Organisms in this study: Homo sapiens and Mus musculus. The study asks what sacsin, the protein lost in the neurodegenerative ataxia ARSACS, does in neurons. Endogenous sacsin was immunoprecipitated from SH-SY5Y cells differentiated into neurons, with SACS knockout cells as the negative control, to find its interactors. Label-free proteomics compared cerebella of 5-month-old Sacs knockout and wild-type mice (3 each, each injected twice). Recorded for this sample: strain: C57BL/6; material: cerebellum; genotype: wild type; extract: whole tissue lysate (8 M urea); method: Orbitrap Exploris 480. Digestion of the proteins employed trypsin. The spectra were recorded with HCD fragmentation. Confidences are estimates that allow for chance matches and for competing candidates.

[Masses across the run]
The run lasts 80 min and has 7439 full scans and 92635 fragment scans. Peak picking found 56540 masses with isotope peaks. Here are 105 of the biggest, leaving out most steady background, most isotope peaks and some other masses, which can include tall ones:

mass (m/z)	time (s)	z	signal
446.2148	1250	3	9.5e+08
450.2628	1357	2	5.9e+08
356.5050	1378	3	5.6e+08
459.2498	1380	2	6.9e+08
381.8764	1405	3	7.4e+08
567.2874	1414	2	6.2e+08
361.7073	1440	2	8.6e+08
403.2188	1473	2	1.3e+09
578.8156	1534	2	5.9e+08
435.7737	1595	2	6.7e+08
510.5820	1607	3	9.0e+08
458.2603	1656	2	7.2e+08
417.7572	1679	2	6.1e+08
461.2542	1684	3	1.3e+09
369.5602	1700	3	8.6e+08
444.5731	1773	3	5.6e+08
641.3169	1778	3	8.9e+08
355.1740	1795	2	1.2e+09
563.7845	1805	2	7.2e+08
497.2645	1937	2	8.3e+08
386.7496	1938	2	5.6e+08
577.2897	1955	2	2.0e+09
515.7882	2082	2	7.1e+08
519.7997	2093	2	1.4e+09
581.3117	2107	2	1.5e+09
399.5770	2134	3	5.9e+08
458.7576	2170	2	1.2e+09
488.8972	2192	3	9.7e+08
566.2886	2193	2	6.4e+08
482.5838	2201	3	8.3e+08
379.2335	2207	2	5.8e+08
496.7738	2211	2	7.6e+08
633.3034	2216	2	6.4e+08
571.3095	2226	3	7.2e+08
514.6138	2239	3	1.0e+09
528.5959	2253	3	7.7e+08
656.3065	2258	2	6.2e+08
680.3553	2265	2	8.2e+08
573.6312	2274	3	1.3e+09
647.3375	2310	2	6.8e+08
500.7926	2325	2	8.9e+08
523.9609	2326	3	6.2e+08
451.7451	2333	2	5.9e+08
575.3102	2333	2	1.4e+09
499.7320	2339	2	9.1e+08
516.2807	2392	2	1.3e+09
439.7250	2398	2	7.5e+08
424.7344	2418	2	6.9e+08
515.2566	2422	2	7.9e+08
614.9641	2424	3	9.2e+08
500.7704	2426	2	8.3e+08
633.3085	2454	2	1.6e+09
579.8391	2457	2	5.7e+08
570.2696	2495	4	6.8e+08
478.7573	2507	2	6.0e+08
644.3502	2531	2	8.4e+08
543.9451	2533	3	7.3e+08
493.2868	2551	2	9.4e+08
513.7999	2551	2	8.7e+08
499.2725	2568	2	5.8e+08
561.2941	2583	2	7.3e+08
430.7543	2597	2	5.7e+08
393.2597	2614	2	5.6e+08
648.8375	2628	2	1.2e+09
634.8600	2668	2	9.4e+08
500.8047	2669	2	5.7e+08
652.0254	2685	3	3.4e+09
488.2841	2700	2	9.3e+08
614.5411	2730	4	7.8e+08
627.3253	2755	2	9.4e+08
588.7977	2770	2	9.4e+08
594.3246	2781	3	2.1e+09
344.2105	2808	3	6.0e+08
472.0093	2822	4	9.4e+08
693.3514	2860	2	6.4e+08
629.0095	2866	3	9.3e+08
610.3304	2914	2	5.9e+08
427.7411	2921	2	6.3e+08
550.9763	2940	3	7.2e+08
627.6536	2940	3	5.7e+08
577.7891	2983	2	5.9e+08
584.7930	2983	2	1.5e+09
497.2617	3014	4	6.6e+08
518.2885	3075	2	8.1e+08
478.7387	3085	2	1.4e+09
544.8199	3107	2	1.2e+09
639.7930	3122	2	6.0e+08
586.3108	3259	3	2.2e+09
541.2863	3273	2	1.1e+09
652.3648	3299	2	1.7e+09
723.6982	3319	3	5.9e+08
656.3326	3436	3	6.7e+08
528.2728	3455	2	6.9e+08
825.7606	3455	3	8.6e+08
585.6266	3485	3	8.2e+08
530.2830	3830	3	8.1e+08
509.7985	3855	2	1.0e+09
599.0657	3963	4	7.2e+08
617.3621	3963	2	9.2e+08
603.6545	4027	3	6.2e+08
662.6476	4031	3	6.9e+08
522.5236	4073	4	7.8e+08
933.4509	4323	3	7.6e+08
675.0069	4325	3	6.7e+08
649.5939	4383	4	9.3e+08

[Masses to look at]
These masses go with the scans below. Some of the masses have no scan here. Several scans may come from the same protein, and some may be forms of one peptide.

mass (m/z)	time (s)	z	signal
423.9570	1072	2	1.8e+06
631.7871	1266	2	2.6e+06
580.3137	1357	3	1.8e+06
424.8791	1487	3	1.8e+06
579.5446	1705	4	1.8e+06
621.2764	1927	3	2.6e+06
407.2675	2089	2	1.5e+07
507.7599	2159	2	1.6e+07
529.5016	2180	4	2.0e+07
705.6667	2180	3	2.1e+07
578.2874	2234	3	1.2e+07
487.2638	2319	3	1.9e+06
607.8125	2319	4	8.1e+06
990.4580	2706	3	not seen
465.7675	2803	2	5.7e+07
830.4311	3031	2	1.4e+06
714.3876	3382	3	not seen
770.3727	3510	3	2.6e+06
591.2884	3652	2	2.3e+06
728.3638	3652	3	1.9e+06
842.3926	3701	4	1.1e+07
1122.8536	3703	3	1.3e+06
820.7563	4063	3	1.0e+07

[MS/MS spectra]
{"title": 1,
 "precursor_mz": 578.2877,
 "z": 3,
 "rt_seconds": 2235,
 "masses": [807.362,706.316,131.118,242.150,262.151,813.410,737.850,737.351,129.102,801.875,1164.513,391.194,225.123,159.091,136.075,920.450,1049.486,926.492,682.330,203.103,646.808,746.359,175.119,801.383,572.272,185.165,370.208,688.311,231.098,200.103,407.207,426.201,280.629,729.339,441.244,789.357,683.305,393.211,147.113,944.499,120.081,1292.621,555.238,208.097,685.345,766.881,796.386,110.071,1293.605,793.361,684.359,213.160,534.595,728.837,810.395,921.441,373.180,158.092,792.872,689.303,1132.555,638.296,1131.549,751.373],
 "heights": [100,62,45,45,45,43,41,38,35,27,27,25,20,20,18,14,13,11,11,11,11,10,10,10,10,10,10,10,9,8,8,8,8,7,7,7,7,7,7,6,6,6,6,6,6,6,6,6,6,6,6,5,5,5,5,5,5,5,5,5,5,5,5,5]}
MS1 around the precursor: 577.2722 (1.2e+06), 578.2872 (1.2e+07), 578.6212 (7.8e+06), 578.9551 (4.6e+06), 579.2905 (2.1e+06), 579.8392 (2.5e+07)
First choice: LQQAKDEITEWESR
Confidence in the match: 0.99
Annotated peaks: 158.092 -> y1-NH3; 159.091 -> imm(W); 175.119 -> y1; 200.103 -> int. QA; 203.103 -> int. TE-CO; 225.123 -> b2-NH3; 231.098 -> int. TE; 242.150 -> b2; 262.151 -> y2; 280.629 -> y4-NH3++; 370.208 -> b3; 373.180 -> y3-H2O; 391.194 -> y3; 407.207 -> b7++; 441.244 -> b4; 638.296 -> y10-NH3++; 646.808 -> y10++; 682.330 -> y11++; 684.359 -> b6; 688.311 -> y5-H2O; 706.316 -> y5; 737.351 -> y12-H2O++; 737.850 -> y12-NH3++; 746.359 -> y12++; 789.357 -> y6-H2O; 796.386 -> b7-NH3; 801.383 -> y13-H2O++; 801.875 -> y13-NH3++; 807.362 -> y6; 810.395 -> y13++; 813.410 -> b7; 920.450 -> y7; 926.492 -> b8; 1049.486 -> y8; 1164.513 -> y9; 1292.621 -> y10

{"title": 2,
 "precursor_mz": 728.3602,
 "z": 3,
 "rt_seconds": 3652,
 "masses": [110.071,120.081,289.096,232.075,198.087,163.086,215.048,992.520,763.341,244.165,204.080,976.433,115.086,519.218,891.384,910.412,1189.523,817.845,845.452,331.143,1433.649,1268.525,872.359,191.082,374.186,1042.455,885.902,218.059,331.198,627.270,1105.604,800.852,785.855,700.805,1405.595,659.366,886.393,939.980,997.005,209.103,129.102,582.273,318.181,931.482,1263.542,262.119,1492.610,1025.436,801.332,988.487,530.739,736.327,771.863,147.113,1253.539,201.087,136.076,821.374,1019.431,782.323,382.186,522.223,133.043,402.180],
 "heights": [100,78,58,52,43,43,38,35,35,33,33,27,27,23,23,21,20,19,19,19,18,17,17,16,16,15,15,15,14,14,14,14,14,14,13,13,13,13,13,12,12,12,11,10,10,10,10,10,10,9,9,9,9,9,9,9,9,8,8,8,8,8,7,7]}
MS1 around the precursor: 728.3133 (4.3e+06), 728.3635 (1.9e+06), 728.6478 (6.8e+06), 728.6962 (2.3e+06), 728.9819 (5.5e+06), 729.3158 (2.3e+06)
First choice: [Carbamyl]-FNGGGHINHTIFWTNLSPK
Confidence in the match: 0.85
Annotated peaks: 110.071 -> imm(H); 120.081 -> imm(F); 129.102 -> y1-H2O; 147.113 -> y1; 163.086 -> a1; 191.082 -> b1; 244.165 -> y2; 331.198 -> y3; 402.180 -> int. WTN; 530.739 -> b10-H2O++; 659.366 -> y6; 845.452 -> y7; 939.980 -> y17++; 988.487 -> y18-NH3++; 992.520 -> y8; 997.005 -> y18++; 1105.604 -> y9

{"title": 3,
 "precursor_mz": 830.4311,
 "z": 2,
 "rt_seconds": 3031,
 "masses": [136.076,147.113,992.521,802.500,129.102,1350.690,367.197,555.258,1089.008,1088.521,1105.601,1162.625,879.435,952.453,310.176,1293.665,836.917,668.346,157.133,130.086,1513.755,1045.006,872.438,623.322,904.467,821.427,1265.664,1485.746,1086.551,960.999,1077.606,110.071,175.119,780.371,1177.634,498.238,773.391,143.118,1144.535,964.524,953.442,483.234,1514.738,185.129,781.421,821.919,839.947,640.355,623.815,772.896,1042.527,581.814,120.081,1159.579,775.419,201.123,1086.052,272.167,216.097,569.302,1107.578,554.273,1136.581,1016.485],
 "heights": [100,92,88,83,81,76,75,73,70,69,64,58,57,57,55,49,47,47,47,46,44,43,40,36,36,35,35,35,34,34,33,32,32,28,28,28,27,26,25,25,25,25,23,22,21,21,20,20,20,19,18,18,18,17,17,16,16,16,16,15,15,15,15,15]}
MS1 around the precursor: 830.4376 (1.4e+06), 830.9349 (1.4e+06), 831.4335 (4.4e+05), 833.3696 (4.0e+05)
First choice: YYRAPEVILGMGYK
Confidence in the match: 0.99
Annotated peaks: 129.102 -> y1-H2O; 130.086 -> y1-NH3; 136.076 -> imm(Y); 147.113 -> y1; 310.176 -> y2; 367.197 -> y3; 483.234 -> b3; 498.238 -> y4; 554.273 -> b4; 555.258 -> y5; 581.814 -> b10++; 668.346 -> y6; 780.371 -> b6; 781.421 -> y7; 821.427 -> parent-H2O++; 821.919 -> parent-NH3++; 879.435 -> b7; 964.524 -> a8; 992.521 -> b8; 1077.606 -> a9; 1105.601 -> b9; 1162.625 -> b10; 1177.634 -> y11; 1265.664 -> a11; 1293.665 -> b11; 1350.690 -> b12; 1485.746 -> a13; 1513.755 -> b13

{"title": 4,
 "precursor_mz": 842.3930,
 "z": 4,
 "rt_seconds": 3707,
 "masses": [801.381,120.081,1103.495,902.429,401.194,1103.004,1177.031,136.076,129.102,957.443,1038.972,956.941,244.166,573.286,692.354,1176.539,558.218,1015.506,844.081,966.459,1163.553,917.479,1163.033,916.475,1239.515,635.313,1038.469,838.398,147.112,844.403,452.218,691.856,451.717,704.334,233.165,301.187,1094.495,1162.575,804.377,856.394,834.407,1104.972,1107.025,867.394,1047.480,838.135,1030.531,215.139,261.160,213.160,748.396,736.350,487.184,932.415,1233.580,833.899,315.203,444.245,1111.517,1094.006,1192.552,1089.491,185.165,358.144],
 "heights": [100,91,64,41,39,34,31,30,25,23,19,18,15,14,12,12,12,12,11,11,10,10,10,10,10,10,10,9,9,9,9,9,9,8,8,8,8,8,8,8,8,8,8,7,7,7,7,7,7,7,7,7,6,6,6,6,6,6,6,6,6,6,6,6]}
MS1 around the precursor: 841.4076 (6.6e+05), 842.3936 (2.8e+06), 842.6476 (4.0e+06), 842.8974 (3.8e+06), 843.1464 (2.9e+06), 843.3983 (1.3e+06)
First choice: IDKTDYMVGSYGPRAEEYEFLTPMEEAPK
Confidence in the match: 0.99
Annotated peaks: 120.081 -> imm(F); 129.102 -> y1-H2O; 136.076 -> imm(Y); 147.112 -> y1; 215.139 -> int. LT; 233.165 -> int. FL-CO; 244.166 -> y2; 261.160 -> int. FL; 315.203 -> y3; 358.144 -> int. PME; 401.194 -> y7++; 444.245 -> y4; 451.717 -> y8++; 452.218 -> y8++ 13C; 487.184 -> int. PMEE; 573.286 -> b5; 704.334 -> y6; 736.350 -> b6; 801.381 -> y7; 838.135 -> parent-NH3++++; 867.394 -> b7; 902.429 -> y8; 956.941 -> b17++; 957.443 -> b17++ 13C; 966.459 -> b8; 1015.506 -> y9; 1038.469 -> b18++; 1038.972 -> y18-NH3++; 1047.480 -> y18++; 1094.006 -> b19-H2O++; 1094.495 -> b19-NH3++; 1103.004 -> b19++; 1162.575 -> y10; 1163.553 -> y20-H2O++; 1176.539 -> b20++; 1177.031 -> b20++ 13C; 1192.552 -> y21-NH3++

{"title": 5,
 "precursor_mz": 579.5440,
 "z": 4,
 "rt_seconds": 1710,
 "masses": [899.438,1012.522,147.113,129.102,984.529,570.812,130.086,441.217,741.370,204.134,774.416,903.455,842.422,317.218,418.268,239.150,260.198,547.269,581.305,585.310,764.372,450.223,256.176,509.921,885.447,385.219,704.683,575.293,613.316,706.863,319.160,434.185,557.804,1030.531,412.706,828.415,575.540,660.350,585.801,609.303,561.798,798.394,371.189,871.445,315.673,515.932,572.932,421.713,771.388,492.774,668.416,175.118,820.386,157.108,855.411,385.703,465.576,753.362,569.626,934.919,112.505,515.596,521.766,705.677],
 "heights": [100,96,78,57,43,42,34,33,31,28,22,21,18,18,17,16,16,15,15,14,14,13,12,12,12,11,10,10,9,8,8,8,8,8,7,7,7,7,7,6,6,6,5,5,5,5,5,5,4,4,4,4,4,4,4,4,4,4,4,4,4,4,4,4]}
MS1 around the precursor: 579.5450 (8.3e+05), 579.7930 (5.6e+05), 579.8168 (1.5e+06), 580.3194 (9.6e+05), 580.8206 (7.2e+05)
First choice: RPPEEQRLYKDDQLLDDGK
Confidence in the match: 0.99
Annotated peaks: 129.102 -> y1-H2O; 130.086 -> y1-NH3; 147.113 -> y1; 204.134 -> y2; 319.160 -> y3; 385.703 -> y7-H2O++; 434.185 -> y4; 509.921 -> b12+++; 547.269 -> y5; 569.626 -> y14+++; 575.293 -> parent-NH3++++; 575.540 -> parent-NH3++++ 13C; 581.305 -> a5; 585.310 -> b9++; 609.303 -> b5; 660.350 -> y6; 704.683 -> b17+++; 706.863 -> b11++; 764.372 -> b12++; 771.388 -> y7-NH3; 828.415 -> b13++

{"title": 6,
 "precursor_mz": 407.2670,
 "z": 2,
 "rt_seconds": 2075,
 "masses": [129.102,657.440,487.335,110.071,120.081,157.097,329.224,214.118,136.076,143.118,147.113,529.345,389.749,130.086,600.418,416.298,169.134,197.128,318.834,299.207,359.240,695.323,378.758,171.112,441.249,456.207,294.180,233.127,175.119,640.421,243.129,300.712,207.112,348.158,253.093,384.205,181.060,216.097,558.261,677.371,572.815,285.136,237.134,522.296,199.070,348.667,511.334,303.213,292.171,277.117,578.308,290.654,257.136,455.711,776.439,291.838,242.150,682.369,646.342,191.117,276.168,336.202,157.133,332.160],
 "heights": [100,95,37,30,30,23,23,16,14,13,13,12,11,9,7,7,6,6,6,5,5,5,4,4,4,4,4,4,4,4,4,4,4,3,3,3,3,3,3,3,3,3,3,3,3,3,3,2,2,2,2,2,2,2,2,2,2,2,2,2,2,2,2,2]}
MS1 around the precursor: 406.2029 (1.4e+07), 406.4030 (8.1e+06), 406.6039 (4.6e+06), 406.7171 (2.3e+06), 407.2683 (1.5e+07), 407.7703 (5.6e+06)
First choice: GVGLALRK
Confidence in the match: 0.80
Not ruled out: GVGIALRK - 0.20
These differ only by I and L, which have the same mass.
Annotated peaks (top candidate): 129.102 -> a2; 130.086 -> y1-NH3; 143.118 -> int. GL-CO; 147.113 -> y1; 157.097 -> b2; 171.112 -> int. GL; 214.118 -> b3; 242.150 -> int. GLA; 300.712 -> y5++; 303.213 -> y2; 329.224 -> y6++; 378.758 -> y7++; 416.298 -> y3; 487.335 -> y4; 600.418 -> y5; 657.440 -> y6

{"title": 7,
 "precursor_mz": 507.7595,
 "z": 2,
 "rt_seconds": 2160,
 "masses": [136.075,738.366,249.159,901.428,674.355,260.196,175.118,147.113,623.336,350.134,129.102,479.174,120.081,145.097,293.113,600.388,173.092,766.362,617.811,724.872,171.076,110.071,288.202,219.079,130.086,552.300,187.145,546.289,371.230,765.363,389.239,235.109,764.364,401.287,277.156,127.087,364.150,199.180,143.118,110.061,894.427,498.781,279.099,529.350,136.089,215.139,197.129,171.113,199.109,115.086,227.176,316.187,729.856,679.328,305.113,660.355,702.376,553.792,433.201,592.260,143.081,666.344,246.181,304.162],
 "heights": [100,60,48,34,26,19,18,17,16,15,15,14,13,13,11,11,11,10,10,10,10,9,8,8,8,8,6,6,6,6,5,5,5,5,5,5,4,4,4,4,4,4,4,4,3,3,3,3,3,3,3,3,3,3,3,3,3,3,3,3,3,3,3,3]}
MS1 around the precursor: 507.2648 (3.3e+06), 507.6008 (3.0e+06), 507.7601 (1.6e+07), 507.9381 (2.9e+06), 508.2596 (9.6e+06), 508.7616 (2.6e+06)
First choice: LYDAYELK
Confidence in the match: 0.99
Annotated peaks: 129.102 -> y1-H2O; 130.086 -> y1-NH3; 136.075 -> imm(Y); 147.113 -> y1; 235.109 -> int. AY; 249.159 -> a2; 260.196 -> y2; 277.156 -> b2; 279.099 -> int. YD; 293.113 -> int. YE; 350.134 -> int. YDA; 364.150 -> int. AYE; 371.230 -> y3-H2O; 389.239 -> y3; 479.174 -> int. DAYE; 552.300 -> y4; 623.336 -> y5; 738.366 -> y6; 901.428 -> y7

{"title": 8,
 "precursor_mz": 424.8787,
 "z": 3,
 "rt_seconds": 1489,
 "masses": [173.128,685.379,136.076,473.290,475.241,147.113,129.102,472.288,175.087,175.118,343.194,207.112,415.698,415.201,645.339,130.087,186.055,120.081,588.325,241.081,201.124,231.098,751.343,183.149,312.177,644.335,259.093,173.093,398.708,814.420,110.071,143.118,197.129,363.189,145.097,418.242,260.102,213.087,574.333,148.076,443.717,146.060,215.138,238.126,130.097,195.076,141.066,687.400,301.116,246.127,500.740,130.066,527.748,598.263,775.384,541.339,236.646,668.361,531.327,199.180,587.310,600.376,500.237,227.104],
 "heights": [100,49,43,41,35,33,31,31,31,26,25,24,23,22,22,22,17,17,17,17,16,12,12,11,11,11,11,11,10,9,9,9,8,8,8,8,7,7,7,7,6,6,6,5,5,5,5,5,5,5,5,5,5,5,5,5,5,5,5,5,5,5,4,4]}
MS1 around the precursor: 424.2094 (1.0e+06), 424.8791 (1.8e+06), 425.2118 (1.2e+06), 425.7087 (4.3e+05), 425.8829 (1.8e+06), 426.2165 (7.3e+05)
First choice: SLEEEPIYHR
Confidence in the match: 0.99
Annotated peaks: 110.071 -> imm(H); 136.076 -> imm(Y); 173.128 -> a2; 175.118 -> y1; 201.124 -> b2; 238.126 -> y3++; 312.177 -> y2; 343.194 -> y5++; 398.708 -> y6-H2O++; 475.241 -> y3; 527.748 -> y8-H2O++; 588.325 -> y4; 685.379 -> y5; 814.420 -> y6

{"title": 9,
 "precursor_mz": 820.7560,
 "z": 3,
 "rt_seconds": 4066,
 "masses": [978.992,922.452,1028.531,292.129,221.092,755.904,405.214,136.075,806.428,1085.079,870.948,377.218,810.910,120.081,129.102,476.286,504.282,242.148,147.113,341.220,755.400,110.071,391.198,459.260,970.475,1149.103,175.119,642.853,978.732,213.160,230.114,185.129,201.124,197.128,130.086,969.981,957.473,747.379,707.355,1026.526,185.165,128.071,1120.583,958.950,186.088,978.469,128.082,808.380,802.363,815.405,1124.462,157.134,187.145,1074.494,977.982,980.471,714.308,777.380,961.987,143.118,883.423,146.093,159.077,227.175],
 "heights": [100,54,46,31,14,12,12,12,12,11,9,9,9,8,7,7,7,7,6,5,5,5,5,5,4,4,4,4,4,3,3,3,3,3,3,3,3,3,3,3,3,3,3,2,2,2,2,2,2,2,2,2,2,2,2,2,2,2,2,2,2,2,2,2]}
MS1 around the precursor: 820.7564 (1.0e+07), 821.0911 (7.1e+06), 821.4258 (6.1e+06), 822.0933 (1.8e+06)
First choice: YGALVICETPEQIANLEEVGRR
Confidence in the match: 0.99
Annotated peaks: 136.075 -> imm(Y); 157.134 -> int. AL-CO; 175.119 -> y1; 185.129 -> int. AL; 185.165 -> int. LV-CO; 186.088 -> int. AN; 213.160 -> int. LV; 221.092 -> b2; 242.148 -> int. QI; 292.129 -> b3; 341.220 -> int. GALV; 377.218 -> a4; 405.214 -> b4; 476.286 -> a5; 504.282 -> b5; 642.853 -> y11++; 755.904 -> y13++; 806.428 -> y14++; 870.948 -> y15++; 922.452 -> y16++; 969.981 -> y17-H2O++; 970.475 -> y17-NH3++; 978.992 -> y17++; 1026.526 -> y9-NH3; 1028.531 -> y18++; 1085.079 -> y19++; 1120.583 -> y20++; 1149.103 -> y21++

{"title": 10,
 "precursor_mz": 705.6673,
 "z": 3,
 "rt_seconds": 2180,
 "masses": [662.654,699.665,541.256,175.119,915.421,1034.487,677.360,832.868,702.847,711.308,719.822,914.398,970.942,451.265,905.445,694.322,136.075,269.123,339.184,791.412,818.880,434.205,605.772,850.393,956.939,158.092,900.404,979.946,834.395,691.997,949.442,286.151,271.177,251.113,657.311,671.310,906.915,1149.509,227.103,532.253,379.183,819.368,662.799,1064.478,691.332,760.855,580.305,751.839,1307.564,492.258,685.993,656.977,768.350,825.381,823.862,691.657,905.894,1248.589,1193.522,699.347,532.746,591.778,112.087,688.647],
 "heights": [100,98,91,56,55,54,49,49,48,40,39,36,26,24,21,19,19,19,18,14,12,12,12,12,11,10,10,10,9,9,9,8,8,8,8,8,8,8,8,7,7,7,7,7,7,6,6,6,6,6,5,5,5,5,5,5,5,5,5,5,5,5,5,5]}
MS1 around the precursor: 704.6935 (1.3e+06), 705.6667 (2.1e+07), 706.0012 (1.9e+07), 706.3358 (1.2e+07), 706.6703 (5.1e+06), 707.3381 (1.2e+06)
First choice: ERYFDRVDENNPEYLR
Confidence in the match: 0.99
Annotated peaks: 112.087 -> imm(R-NH3); 136.075 -> imm(Y); 158.092 -> y1-NH3; 175.119 -> y1; 227.103 -> int. PE; 269.123 -> b2-NH3; 271.177 -> y2-NH3; 286.151 -> b2; 339.184 -> y5++; 434.205 -> b6++; 451.265 -> y3; 532.253 -> b8-H2O++; 532.746 -> b8-NH3++; 541.256 -> b8++; 580.305 -> y4; 605.772 -> b9++; 662.654 -> y15+++; 662.799 -> b10++; 677.360 -> y5; 699.665 -> parent-H2O+++; 702.847 -> y11++; 711.308 -> b5; 719.822 -> b11++; 751.839 -> y12-NH3++; 768.350 -> b12++; 823.862 -> b13-H2O++; 825.381 -> y13-NH3++; 832.868 -> b13++; 905.445 -> y7; 905.894 -> b14-NH3++; 906.915 -> y14-NH3++; 914.398 -> b14++; 915.421 -> y14++; 949.442 -> b7-NH3; 970.942 -> b15++; 1034.487 -> y8; 1064.478 -> b8-NH3; 1149.509 -> y9; 1193.522 -> b9-NH3; 1248.589 -> y10; 1307.564 -> b10-NH3

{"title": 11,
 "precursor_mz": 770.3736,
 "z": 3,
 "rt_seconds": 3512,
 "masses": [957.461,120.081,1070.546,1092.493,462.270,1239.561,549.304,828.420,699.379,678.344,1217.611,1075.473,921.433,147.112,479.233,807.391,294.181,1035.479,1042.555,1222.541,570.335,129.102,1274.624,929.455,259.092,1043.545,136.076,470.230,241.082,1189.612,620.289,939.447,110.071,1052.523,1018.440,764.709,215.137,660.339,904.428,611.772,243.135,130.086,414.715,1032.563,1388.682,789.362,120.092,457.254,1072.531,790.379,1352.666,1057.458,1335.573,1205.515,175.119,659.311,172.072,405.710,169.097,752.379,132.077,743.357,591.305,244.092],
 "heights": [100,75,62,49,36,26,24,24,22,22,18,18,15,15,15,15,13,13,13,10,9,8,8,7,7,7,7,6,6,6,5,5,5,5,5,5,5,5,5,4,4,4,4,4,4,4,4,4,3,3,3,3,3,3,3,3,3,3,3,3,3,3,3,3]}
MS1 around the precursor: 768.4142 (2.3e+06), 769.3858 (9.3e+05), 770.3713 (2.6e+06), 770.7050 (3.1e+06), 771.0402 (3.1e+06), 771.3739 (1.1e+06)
First choice: ARQTLEEELFGNNEESPAFK
Confidence in the match: 0.99
Annotated peaks: 120.081 -> imm(F); 129.102 -> y1-H2O; 130.086 -> y1-NH3; 147.112 -> y1; 169.097 -> int. PA; 172.072 -> int. GN; 215.137 -> int. TL; 241.082 -> int. EE-H2O; 243.135 -> int. LE; 244.092 -> int. NE; 259.092 -> int. EE; 294.181 -> y2; 405.710 -> b7-H2O++; 414.715 -> b7++; 457.254 -> b4; 462.270 -> y4; 470.230 -> b8-H2O++; 479.233 -> b8++; 549.304 -> y5; 570.335 -> b5; 611.772 -> y11-NH3++; 620.289 -> y11++; 660.339 -> y6-H2O; 678.344 -> y6; 699.379 -> b6; 743.357 -> b13-NH3++; 807.391 -> y7; 828.420 -> b7; 921.433 -> y8; 939.447 -> b8-H2O; 957.461 -> b8; 1018.440 -> y9-NH3; 1035.479 -> y9; 1042.555 -> a9; 1052.523 -> b9-H2O; 1070.546 -> b9; 1075.473 -> y10-NH3; 1092.493 -> y10; 1189.612 -> a10; 1217.611 -> b10; 1222.541 -> y11-NH3; 1239.561 -> y11; 1274.624 -> b11; 1352.666 -> y12; 1388.682 -> b12

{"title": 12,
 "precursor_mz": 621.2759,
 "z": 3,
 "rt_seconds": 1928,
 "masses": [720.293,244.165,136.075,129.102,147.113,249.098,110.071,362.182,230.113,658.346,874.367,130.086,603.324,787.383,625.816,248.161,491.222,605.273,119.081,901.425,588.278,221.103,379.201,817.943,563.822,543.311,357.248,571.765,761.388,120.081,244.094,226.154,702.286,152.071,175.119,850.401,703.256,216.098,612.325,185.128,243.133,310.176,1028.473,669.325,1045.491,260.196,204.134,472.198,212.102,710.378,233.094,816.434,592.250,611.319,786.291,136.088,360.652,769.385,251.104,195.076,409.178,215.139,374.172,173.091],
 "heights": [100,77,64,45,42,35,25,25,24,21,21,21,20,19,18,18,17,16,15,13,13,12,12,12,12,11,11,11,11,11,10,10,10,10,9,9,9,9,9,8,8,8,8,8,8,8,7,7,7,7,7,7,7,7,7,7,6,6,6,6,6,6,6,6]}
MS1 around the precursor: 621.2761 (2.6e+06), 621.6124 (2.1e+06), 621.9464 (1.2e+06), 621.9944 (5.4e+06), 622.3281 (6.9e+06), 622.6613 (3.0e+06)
First choice: [Gln->pyro-Glu]-QHLENDPGSNEDADIPK
Confidence in the match: 0.99
Annotated peaks: 110.071 -> imm(H); 129.102 -> y1-H2O; 130.086 -> y1-NH3; 147.113 -> y1; 215.139 -> int. LE-CO; 216.098 -> int. EN-CO; 221.103 -> a2; 226.154 -> y2-H2O; 243.133 -> int. LE; 244.094 -> int. EN; 244.165 -> y2; 249.098 -> b2; 357.248 -> y3; 360.652 -> b6++; 362.182 -> b3; 409.178 -> b7++; 472.198 -> b9-H2O++; 491.222 -> b4; 543.311 -> y5; 571.765 -> y11++; 605.273 -> b5; 658.346 -> y6; 702.286 -> b6-H2O; 703.256 -> b6-NH3; 720.293 -> b6; 787.383 -> y7; 874.367 -> b8; 901.425 -> y8; 1045.491 -> y10

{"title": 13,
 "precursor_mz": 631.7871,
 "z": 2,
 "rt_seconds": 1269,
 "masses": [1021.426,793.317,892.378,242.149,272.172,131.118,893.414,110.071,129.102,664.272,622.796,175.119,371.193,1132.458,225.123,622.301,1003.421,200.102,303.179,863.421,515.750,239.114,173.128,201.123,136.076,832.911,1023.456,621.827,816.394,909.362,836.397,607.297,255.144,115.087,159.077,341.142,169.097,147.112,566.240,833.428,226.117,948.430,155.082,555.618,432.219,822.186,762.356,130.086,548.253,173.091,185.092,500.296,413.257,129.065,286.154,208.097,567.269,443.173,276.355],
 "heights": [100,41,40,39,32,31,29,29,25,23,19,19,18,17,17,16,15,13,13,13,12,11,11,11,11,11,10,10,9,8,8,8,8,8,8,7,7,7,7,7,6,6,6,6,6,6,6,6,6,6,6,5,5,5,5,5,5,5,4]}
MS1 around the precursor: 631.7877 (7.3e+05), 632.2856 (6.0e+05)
First choice: LQEVECEEQR
Confidence in the match: 0.99
Annotated peaks: 175.119 -> y1; 225.123 -> b2-NH3; 242.149 -> b2; 286.154 -> y2-NH3; 303.179 -> y2; 371.193 -> b3; 432.219 -> y3; 566.240 -> y9-H2O++; 664.272 -> y5; 793.317 -> y6; 892.378 -> y7; 1003.421 -> y8-H2O; 1021.426 -> y8; 1132.458 -> y9-NH3

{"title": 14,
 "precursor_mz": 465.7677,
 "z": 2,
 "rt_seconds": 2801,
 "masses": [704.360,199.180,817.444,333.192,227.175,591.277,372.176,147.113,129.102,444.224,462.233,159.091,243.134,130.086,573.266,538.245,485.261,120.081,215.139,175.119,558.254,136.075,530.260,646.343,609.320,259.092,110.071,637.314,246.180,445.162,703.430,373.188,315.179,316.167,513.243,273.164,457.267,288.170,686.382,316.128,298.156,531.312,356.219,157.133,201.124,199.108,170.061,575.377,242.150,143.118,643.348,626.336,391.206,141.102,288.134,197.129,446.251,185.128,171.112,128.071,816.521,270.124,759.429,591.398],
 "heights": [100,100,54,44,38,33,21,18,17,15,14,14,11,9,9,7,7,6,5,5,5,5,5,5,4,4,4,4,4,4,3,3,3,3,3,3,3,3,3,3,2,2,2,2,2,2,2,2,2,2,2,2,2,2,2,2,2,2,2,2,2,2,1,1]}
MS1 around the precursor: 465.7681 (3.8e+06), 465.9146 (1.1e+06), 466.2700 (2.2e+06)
First choice: ILIEEWK
Confidence in the match: 0.95
Annotated peaks: 129.102 -> y1-H2O; 130.086 -> y1-NH3; 147.113 -> y1; 159.091 -> imm(W); 199.180 -> a2; 215.139 -> int. IE-CO; 227.175 -> b2; 243.134 -> int. IE; 259.092 -> int. EE; 288.134 -> int. EW-CO; 315.179 -> y2-H2O; 316.128 -> int. EW; 316.167 -> y2-NH3; 333.192 -> y2; 356.219 -> int. LIE; 372.176 -> int. IEE; 444.224 -> y3-H2O; 462.233 -> y3; 485.261 -> int. LIEE; 558.254 -> int. IEEW; 573.266 -> y4-H2O; 591.277 -> y4; 704.360 -> y5; 817.444 -> y6

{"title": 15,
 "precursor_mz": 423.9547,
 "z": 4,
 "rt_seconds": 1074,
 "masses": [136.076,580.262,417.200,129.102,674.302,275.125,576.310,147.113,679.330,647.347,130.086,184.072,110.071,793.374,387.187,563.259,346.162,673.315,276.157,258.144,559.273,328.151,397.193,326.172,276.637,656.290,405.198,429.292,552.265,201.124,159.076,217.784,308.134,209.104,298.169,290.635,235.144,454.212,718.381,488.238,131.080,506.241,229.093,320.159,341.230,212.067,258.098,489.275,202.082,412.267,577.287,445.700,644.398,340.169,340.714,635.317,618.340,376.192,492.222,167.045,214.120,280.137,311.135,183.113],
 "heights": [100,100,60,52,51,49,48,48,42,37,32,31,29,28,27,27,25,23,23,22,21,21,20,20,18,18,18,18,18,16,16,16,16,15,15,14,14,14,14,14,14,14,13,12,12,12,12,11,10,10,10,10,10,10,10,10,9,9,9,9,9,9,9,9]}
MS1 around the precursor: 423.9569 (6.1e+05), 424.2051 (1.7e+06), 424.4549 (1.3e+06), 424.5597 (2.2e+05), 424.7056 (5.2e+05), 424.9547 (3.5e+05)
First choice: none found

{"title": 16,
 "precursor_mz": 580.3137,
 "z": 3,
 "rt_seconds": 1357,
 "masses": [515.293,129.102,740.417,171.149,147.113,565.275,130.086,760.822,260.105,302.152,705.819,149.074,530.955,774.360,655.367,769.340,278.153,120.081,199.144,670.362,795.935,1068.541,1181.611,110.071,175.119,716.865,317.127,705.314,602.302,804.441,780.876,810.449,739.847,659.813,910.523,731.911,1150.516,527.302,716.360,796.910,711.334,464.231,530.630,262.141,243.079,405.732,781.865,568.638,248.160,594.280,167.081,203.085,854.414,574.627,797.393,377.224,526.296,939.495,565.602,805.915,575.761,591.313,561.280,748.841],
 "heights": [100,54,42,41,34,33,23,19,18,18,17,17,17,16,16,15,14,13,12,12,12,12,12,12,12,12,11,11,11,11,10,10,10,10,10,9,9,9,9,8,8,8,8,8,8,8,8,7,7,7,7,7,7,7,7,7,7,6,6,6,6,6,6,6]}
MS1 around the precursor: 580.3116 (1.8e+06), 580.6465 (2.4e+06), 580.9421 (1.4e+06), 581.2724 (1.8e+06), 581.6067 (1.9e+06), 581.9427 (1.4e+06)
First choice: MQGIKLEEQRPGPQK
Confidence in the match: 0.99
Annotated peaks: 129.102 -> y1-H2O; 130.086 -> y1-NH3; 147.113 -> y1; 243.079 -> b2-NH3; 260.105 -> b2; 317.127 -> b3; 405.732 -> y7++; 526.296 -> y5; 574.627 -> parent-NH3+++; 591.313 -> y10++; 655.367 -> y11++; 731.911 -> y13-NH3++; 740.417 -> y13++; 795.935 -> y14-NH3++; 796.910 -> b14++; 804.441 -> y14++; 810.449 -> y7; 939.495 -> y8; 1068.541 -> y9; 1181.611 -> y10

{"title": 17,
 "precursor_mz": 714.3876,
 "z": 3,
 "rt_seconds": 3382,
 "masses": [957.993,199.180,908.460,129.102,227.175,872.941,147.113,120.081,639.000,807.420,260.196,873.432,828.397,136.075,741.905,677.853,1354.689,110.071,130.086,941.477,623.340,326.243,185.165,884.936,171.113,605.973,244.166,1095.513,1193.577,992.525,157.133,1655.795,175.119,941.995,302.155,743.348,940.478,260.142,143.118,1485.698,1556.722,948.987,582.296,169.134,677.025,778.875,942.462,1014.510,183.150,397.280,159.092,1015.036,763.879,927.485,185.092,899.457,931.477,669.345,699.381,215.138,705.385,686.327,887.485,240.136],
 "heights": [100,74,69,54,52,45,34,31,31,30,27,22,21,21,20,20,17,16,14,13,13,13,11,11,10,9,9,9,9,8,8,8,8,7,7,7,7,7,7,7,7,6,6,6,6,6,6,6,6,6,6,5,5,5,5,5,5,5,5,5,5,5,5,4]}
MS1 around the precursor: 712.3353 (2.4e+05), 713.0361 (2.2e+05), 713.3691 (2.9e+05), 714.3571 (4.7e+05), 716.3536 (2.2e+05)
Against scan 7, this peptide measures about 1126.64 Da heavier. The peaks in common include that scan's y1, y2 and y5.
First choice: LIVAMMKPSRLYDAYELK
Confidence in the match: 0.99
Annotated peaks: 129.102 -> y1-H2O; 130.086 -> y1-NH3; 136.075 -> imm(Y); 143.118 -> int. VA-CO; 147.113 -> y1; 171.113 -> int. VA; 185.092 -> int. PS; 199.180 -> a2; 227.175 -> b2; 260.142 -> int. MK; 260.196 -> y2; 302.155 -> int. VAM; 326.243 -> b3; 397.280 -> b4; 605.973 -> y15+++; 623.340 -> y5; 639.000 -> y16+++; 669.345 -> y11-NH3++; 677.853 -> y11++; 741.905 -> y12++; 807.420 -> y13++; 872.941 -> y14++; 899.457 -> y15-H2O++; 908.460 -> y15++; 941.477 -> b16++; 948.987 -> y16-H2O++; 957.993 -> y16++; 1014.510 -> y8; 1354.689 -> y11

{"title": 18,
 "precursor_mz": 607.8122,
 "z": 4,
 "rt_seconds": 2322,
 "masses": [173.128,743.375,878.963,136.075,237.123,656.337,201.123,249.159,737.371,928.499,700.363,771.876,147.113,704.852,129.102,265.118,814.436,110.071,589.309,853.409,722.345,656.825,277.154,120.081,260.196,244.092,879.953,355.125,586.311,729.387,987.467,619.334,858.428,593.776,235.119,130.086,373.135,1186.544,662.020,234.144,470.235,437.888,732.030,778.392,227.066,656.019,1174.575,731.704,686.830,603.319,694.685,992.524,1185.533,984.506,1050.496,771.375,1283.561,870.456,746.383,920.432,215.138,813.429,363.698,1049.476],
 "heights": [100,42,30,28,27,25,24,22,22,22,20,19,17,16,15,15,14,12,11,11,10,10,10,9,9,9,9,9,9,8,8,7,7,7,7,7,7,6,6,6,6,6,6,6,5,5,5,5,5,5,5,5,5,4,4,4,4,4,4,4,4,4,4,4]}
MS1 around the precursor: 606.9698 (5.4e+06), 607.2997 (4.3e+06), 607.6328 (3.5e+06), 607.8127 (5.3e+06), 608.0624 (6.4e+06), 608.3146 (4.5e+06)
First choice: SLEDQVETLRAAKEEAERPEK
Confidence in the match: 0.99
Annotated peaks: 129.102 -> y1-H2O; 130.086 -> y1-NH3; 147.113 -> y1; 173.128 -> a2; 201.123 -> b2; 215.138 -> int. TL; 244.092 -> int. DQ; 355.125 -> int. EDQ-H2O; 373.135 -> int. EDQ; 619.334 -> y16+++; 662.020 -> y17+++; 700.363 -> y18+++; 729.387 -> y6; 743.375 -> y19+++; 814.436 -> y14++; 858.428 -> y7; 870.456 -> y15-NH3++; 878.963 -> y15++; 928.499 -> y16++; 987.467 -> y8; 992.524 -> y17++

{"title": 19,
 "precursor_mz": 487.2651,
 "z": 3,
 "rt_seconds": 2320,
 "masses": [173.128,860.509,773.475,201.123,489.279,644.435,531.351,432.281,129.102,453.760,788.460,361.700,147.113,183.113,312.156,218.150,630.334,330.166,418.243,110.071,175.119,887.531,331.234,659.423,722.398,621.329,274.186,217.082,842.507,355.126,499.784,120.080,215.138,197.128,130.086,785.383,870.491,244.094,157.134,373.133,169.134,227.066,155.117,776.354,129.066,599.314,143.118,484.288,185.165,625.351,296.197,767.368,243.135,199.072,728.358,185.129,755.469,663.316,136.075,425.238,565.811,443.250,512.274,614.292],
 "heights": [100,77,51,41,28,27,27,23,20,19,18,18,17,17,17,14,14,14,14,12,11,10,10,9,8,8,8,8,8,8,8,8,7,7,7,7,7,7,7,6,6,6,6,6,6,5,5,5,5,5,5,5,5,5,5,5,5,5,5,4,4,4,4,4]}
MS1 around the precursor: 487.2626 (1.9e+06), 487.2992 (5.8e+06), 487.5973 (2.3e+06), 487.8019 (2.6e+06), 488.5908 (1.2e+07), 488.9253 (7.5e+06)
First choice: SLEDQVETLRAAK
Confidence in the match: 0.90
Annotated peaks: 129.102 -> y1-H2O; 130.086 -> y1-NH3; 147.113 -> y1; 173.128 -> a2; 183.113 -> b2-H2O; 201.123 -> b2; 218.150 -> y2; 312.156 -> b3-H2O; 330.166 -> b3; 355.126 -> int. EDQ-H2O; 373.133 -> int. EDQ; 499.784 -> y9-NH3++; 565.811 -> y10++; 621.329 -> y11-H2O++; 630.334 -> y11++; 659.423 -> y6; 788.460 -> y7; 887.531 -> y8
Apparently also in the isolation window: LSEIVTLAK [z=2] - 331.234 -> y3; 432.281 -> y4; 443.250 -> b4; 531.351 -> y5; 644.435 -> y6; 773.475 -> y7; 860.509 -> y8

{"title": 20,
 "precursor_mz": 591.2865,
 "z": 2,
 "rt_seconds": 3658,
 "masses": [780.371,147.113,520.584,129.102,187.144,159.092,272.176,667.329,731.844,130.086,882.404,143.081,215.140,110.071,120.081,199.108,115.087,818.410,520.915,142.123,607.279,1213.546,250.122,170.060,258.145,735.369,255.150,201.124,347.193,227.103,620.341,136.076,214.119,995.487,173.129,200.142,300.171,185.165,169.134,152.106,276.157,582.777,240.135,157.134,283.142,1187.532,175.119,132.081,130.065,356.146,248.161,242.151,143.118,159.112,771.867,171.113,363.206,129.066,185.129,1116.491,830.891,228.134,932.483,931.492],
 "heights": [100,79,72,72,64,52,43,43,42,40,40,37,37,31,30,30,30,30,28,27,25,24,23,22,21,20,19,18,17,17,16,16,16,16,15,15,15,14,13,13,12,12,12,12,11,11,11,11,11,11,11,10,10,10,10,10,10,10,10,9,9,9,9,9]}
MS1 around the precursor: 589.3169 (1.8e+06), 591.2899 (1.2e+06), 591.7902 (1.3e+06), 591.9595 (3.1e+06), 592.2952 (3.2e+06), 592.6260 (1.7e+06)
First choice: unassigned

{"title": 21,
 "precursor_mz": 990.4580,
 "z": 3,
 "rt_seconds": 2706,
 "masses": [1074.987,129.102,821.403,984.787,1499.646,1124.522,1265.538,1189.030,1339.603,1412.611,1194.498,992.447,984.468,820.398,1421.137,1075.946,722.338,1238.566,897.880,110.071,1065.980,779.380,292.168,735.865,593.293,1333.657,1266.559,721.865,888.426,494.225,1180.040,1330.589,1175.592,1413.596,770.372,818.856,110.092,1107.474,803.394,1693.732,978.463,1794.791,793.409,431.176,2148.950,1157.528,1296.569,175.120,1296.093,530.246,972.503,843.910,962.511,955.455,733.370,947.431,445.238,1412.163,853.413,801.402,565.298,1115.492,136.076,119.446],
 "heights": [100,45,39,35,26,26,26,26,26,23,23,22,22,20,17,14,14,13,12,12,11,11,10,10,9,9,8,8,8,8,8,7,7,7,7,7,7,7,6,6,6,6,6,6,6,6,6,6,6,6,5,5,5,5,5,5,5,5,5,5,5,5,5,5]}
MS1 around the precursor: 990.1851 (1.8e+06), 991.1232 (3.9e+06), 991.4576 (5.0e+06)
First choice: KYSDVEVPASVTGHSFASDGDSGTCSPLR
Confidence in the match: 0.99
Annotated peaks: 110.071 -> imm(H); 136.076 -> imm(Y); 175.120 -> y1; 292.168 -> b2; 431.176 -> int. SDVE; 494.225 -> b4; 530.246 -> b10-NH3++; 565.298 -> a5; 593.293 -> b5; 722.338 -> b6; 733.370 -> y7; 735.865 -> b14++; 770.372 -> b15-H2O++; 779.380 -> b15++; 793.409 -> a7; 803.394 -> b7-H2O; 818.856 -> y16++; 820.398 -> y8; 821.403 -> b7; 843.910 -> b16-H2O++; 888.426 -> b17++; 897.880 -> y18++; 947.431 -> y19++; 984.468 -> parent-H2O+++; 984.787 -> parent-NH3+++; 992.447 -> y10; 1065.980 -> y22-H2O++; 1074.987 -> y22++; 1107.474 -> y11; 1124.522 -> y23++; 1175.592 -> b11; 1180.040 -> y24-H2O++; 1189.030 -> y24++; 1194.498 -> y12; 1238.566 -> y25++; 1265.538 -> y13; 1296.093 -> y26++; 1330.589 -> y27-H2O++; 1333.657 -> b13; 1339.603 -> y27++; 1412.611 -> y14; 1421.137 -> y28++; 1499.646 -> y15; 1693.732 -> y17; 1794.791 -> y18; 2148.950 -> y22

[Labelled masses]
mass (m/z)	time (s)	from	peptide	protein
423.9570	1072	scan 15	unlabelled	-
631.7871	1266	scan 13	LQEVECEEQR	Snx1
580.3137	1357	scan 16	MQGIKLEEQRPGPQK	Rap1gap2
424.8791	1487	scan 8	SLEEEPIYHR	Ppp1r12b
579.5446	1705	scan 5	RPPEEQRLYKDDQLLDDGK	Elob
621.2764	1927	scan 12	[Gln->pyro-Glu]-QHLENDPGSNEDADIPK	Txnl1
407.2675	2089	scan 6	GVGLALRK (I or L uncertain)	Fabp5
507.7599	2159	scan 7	LYDAYELK	Anxa5
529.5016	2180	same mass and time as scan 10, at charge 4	ERYFDRVDENNPEYLR	Add1
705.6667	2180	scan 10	ERYFDRVDENNPEYLR	Add1
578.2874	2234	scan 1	LQQAKDEITEWESR	Snx1
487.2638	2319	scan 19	SLEDQVETLRAAK	Prkcsh
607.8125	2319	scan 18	SLEDQVETLRAAKEEAERPEK	Prkcsh
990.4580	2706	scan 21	KYSDVEVPASVTGHSFASDGDSGTCSPLR	Add1
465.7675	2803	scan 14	ILIEEWK	Prkcsh
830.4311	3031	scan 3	YYRAPEVILGMGYK	Mapk9 (or a close relative)
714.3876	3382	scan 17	LIVAMMKPSRLYDAYELK	Anxa5
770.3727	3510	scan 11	ARQTLEEELFGNNEESPAFK	Rap1gap2
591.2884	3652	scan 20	unlabelled	-
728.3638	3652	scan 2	[Carbamyl]-FNGGGHINHTIFWTNLSPK	Sod2
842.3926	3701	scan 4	IDKTDYMVGSYGPRAEEYEFLTPMEEAPK	Arhgdia
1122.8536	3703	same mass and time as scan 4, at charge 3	IDKTDYMVGSYGPRAEEYEFLTPMEEAPK	Arhgdia
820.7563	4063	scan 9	YGALVICETPEQIANLEEVGRR	Tsfm

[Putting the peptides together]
- Scans 1 and 13: 2 peptides of Sorting nexin-1 (Snx1, Q9WV80). These scans cover residues 313-322 and 446-459 of its 522 residues.
- Scans 7 and 17: 2 peptides of Annexin A5 (Anxa5, P48036). These scans cover residues 78-95 of its 319 residues.
- Scans 10 and 21: 2 peptides of Alpha-adducin (Add1, Q9QYC0). These scans cover residues 22-37 and 406-434 of its 735 residues.
- Scans 11 and 16: 2 peptides of Rap1 GTPase-activating protein 2 (Rap1gap2, Q5SVL6). These scans cover residues 47-61 and 250-269 of its 712 residues.
- Scans 14, 18 and 19: 3 peptides of Glucosidase 2 subunit beta (Prkcsh, O08795). These scans cover residues 143-149 and 168-188 of its 521 residues.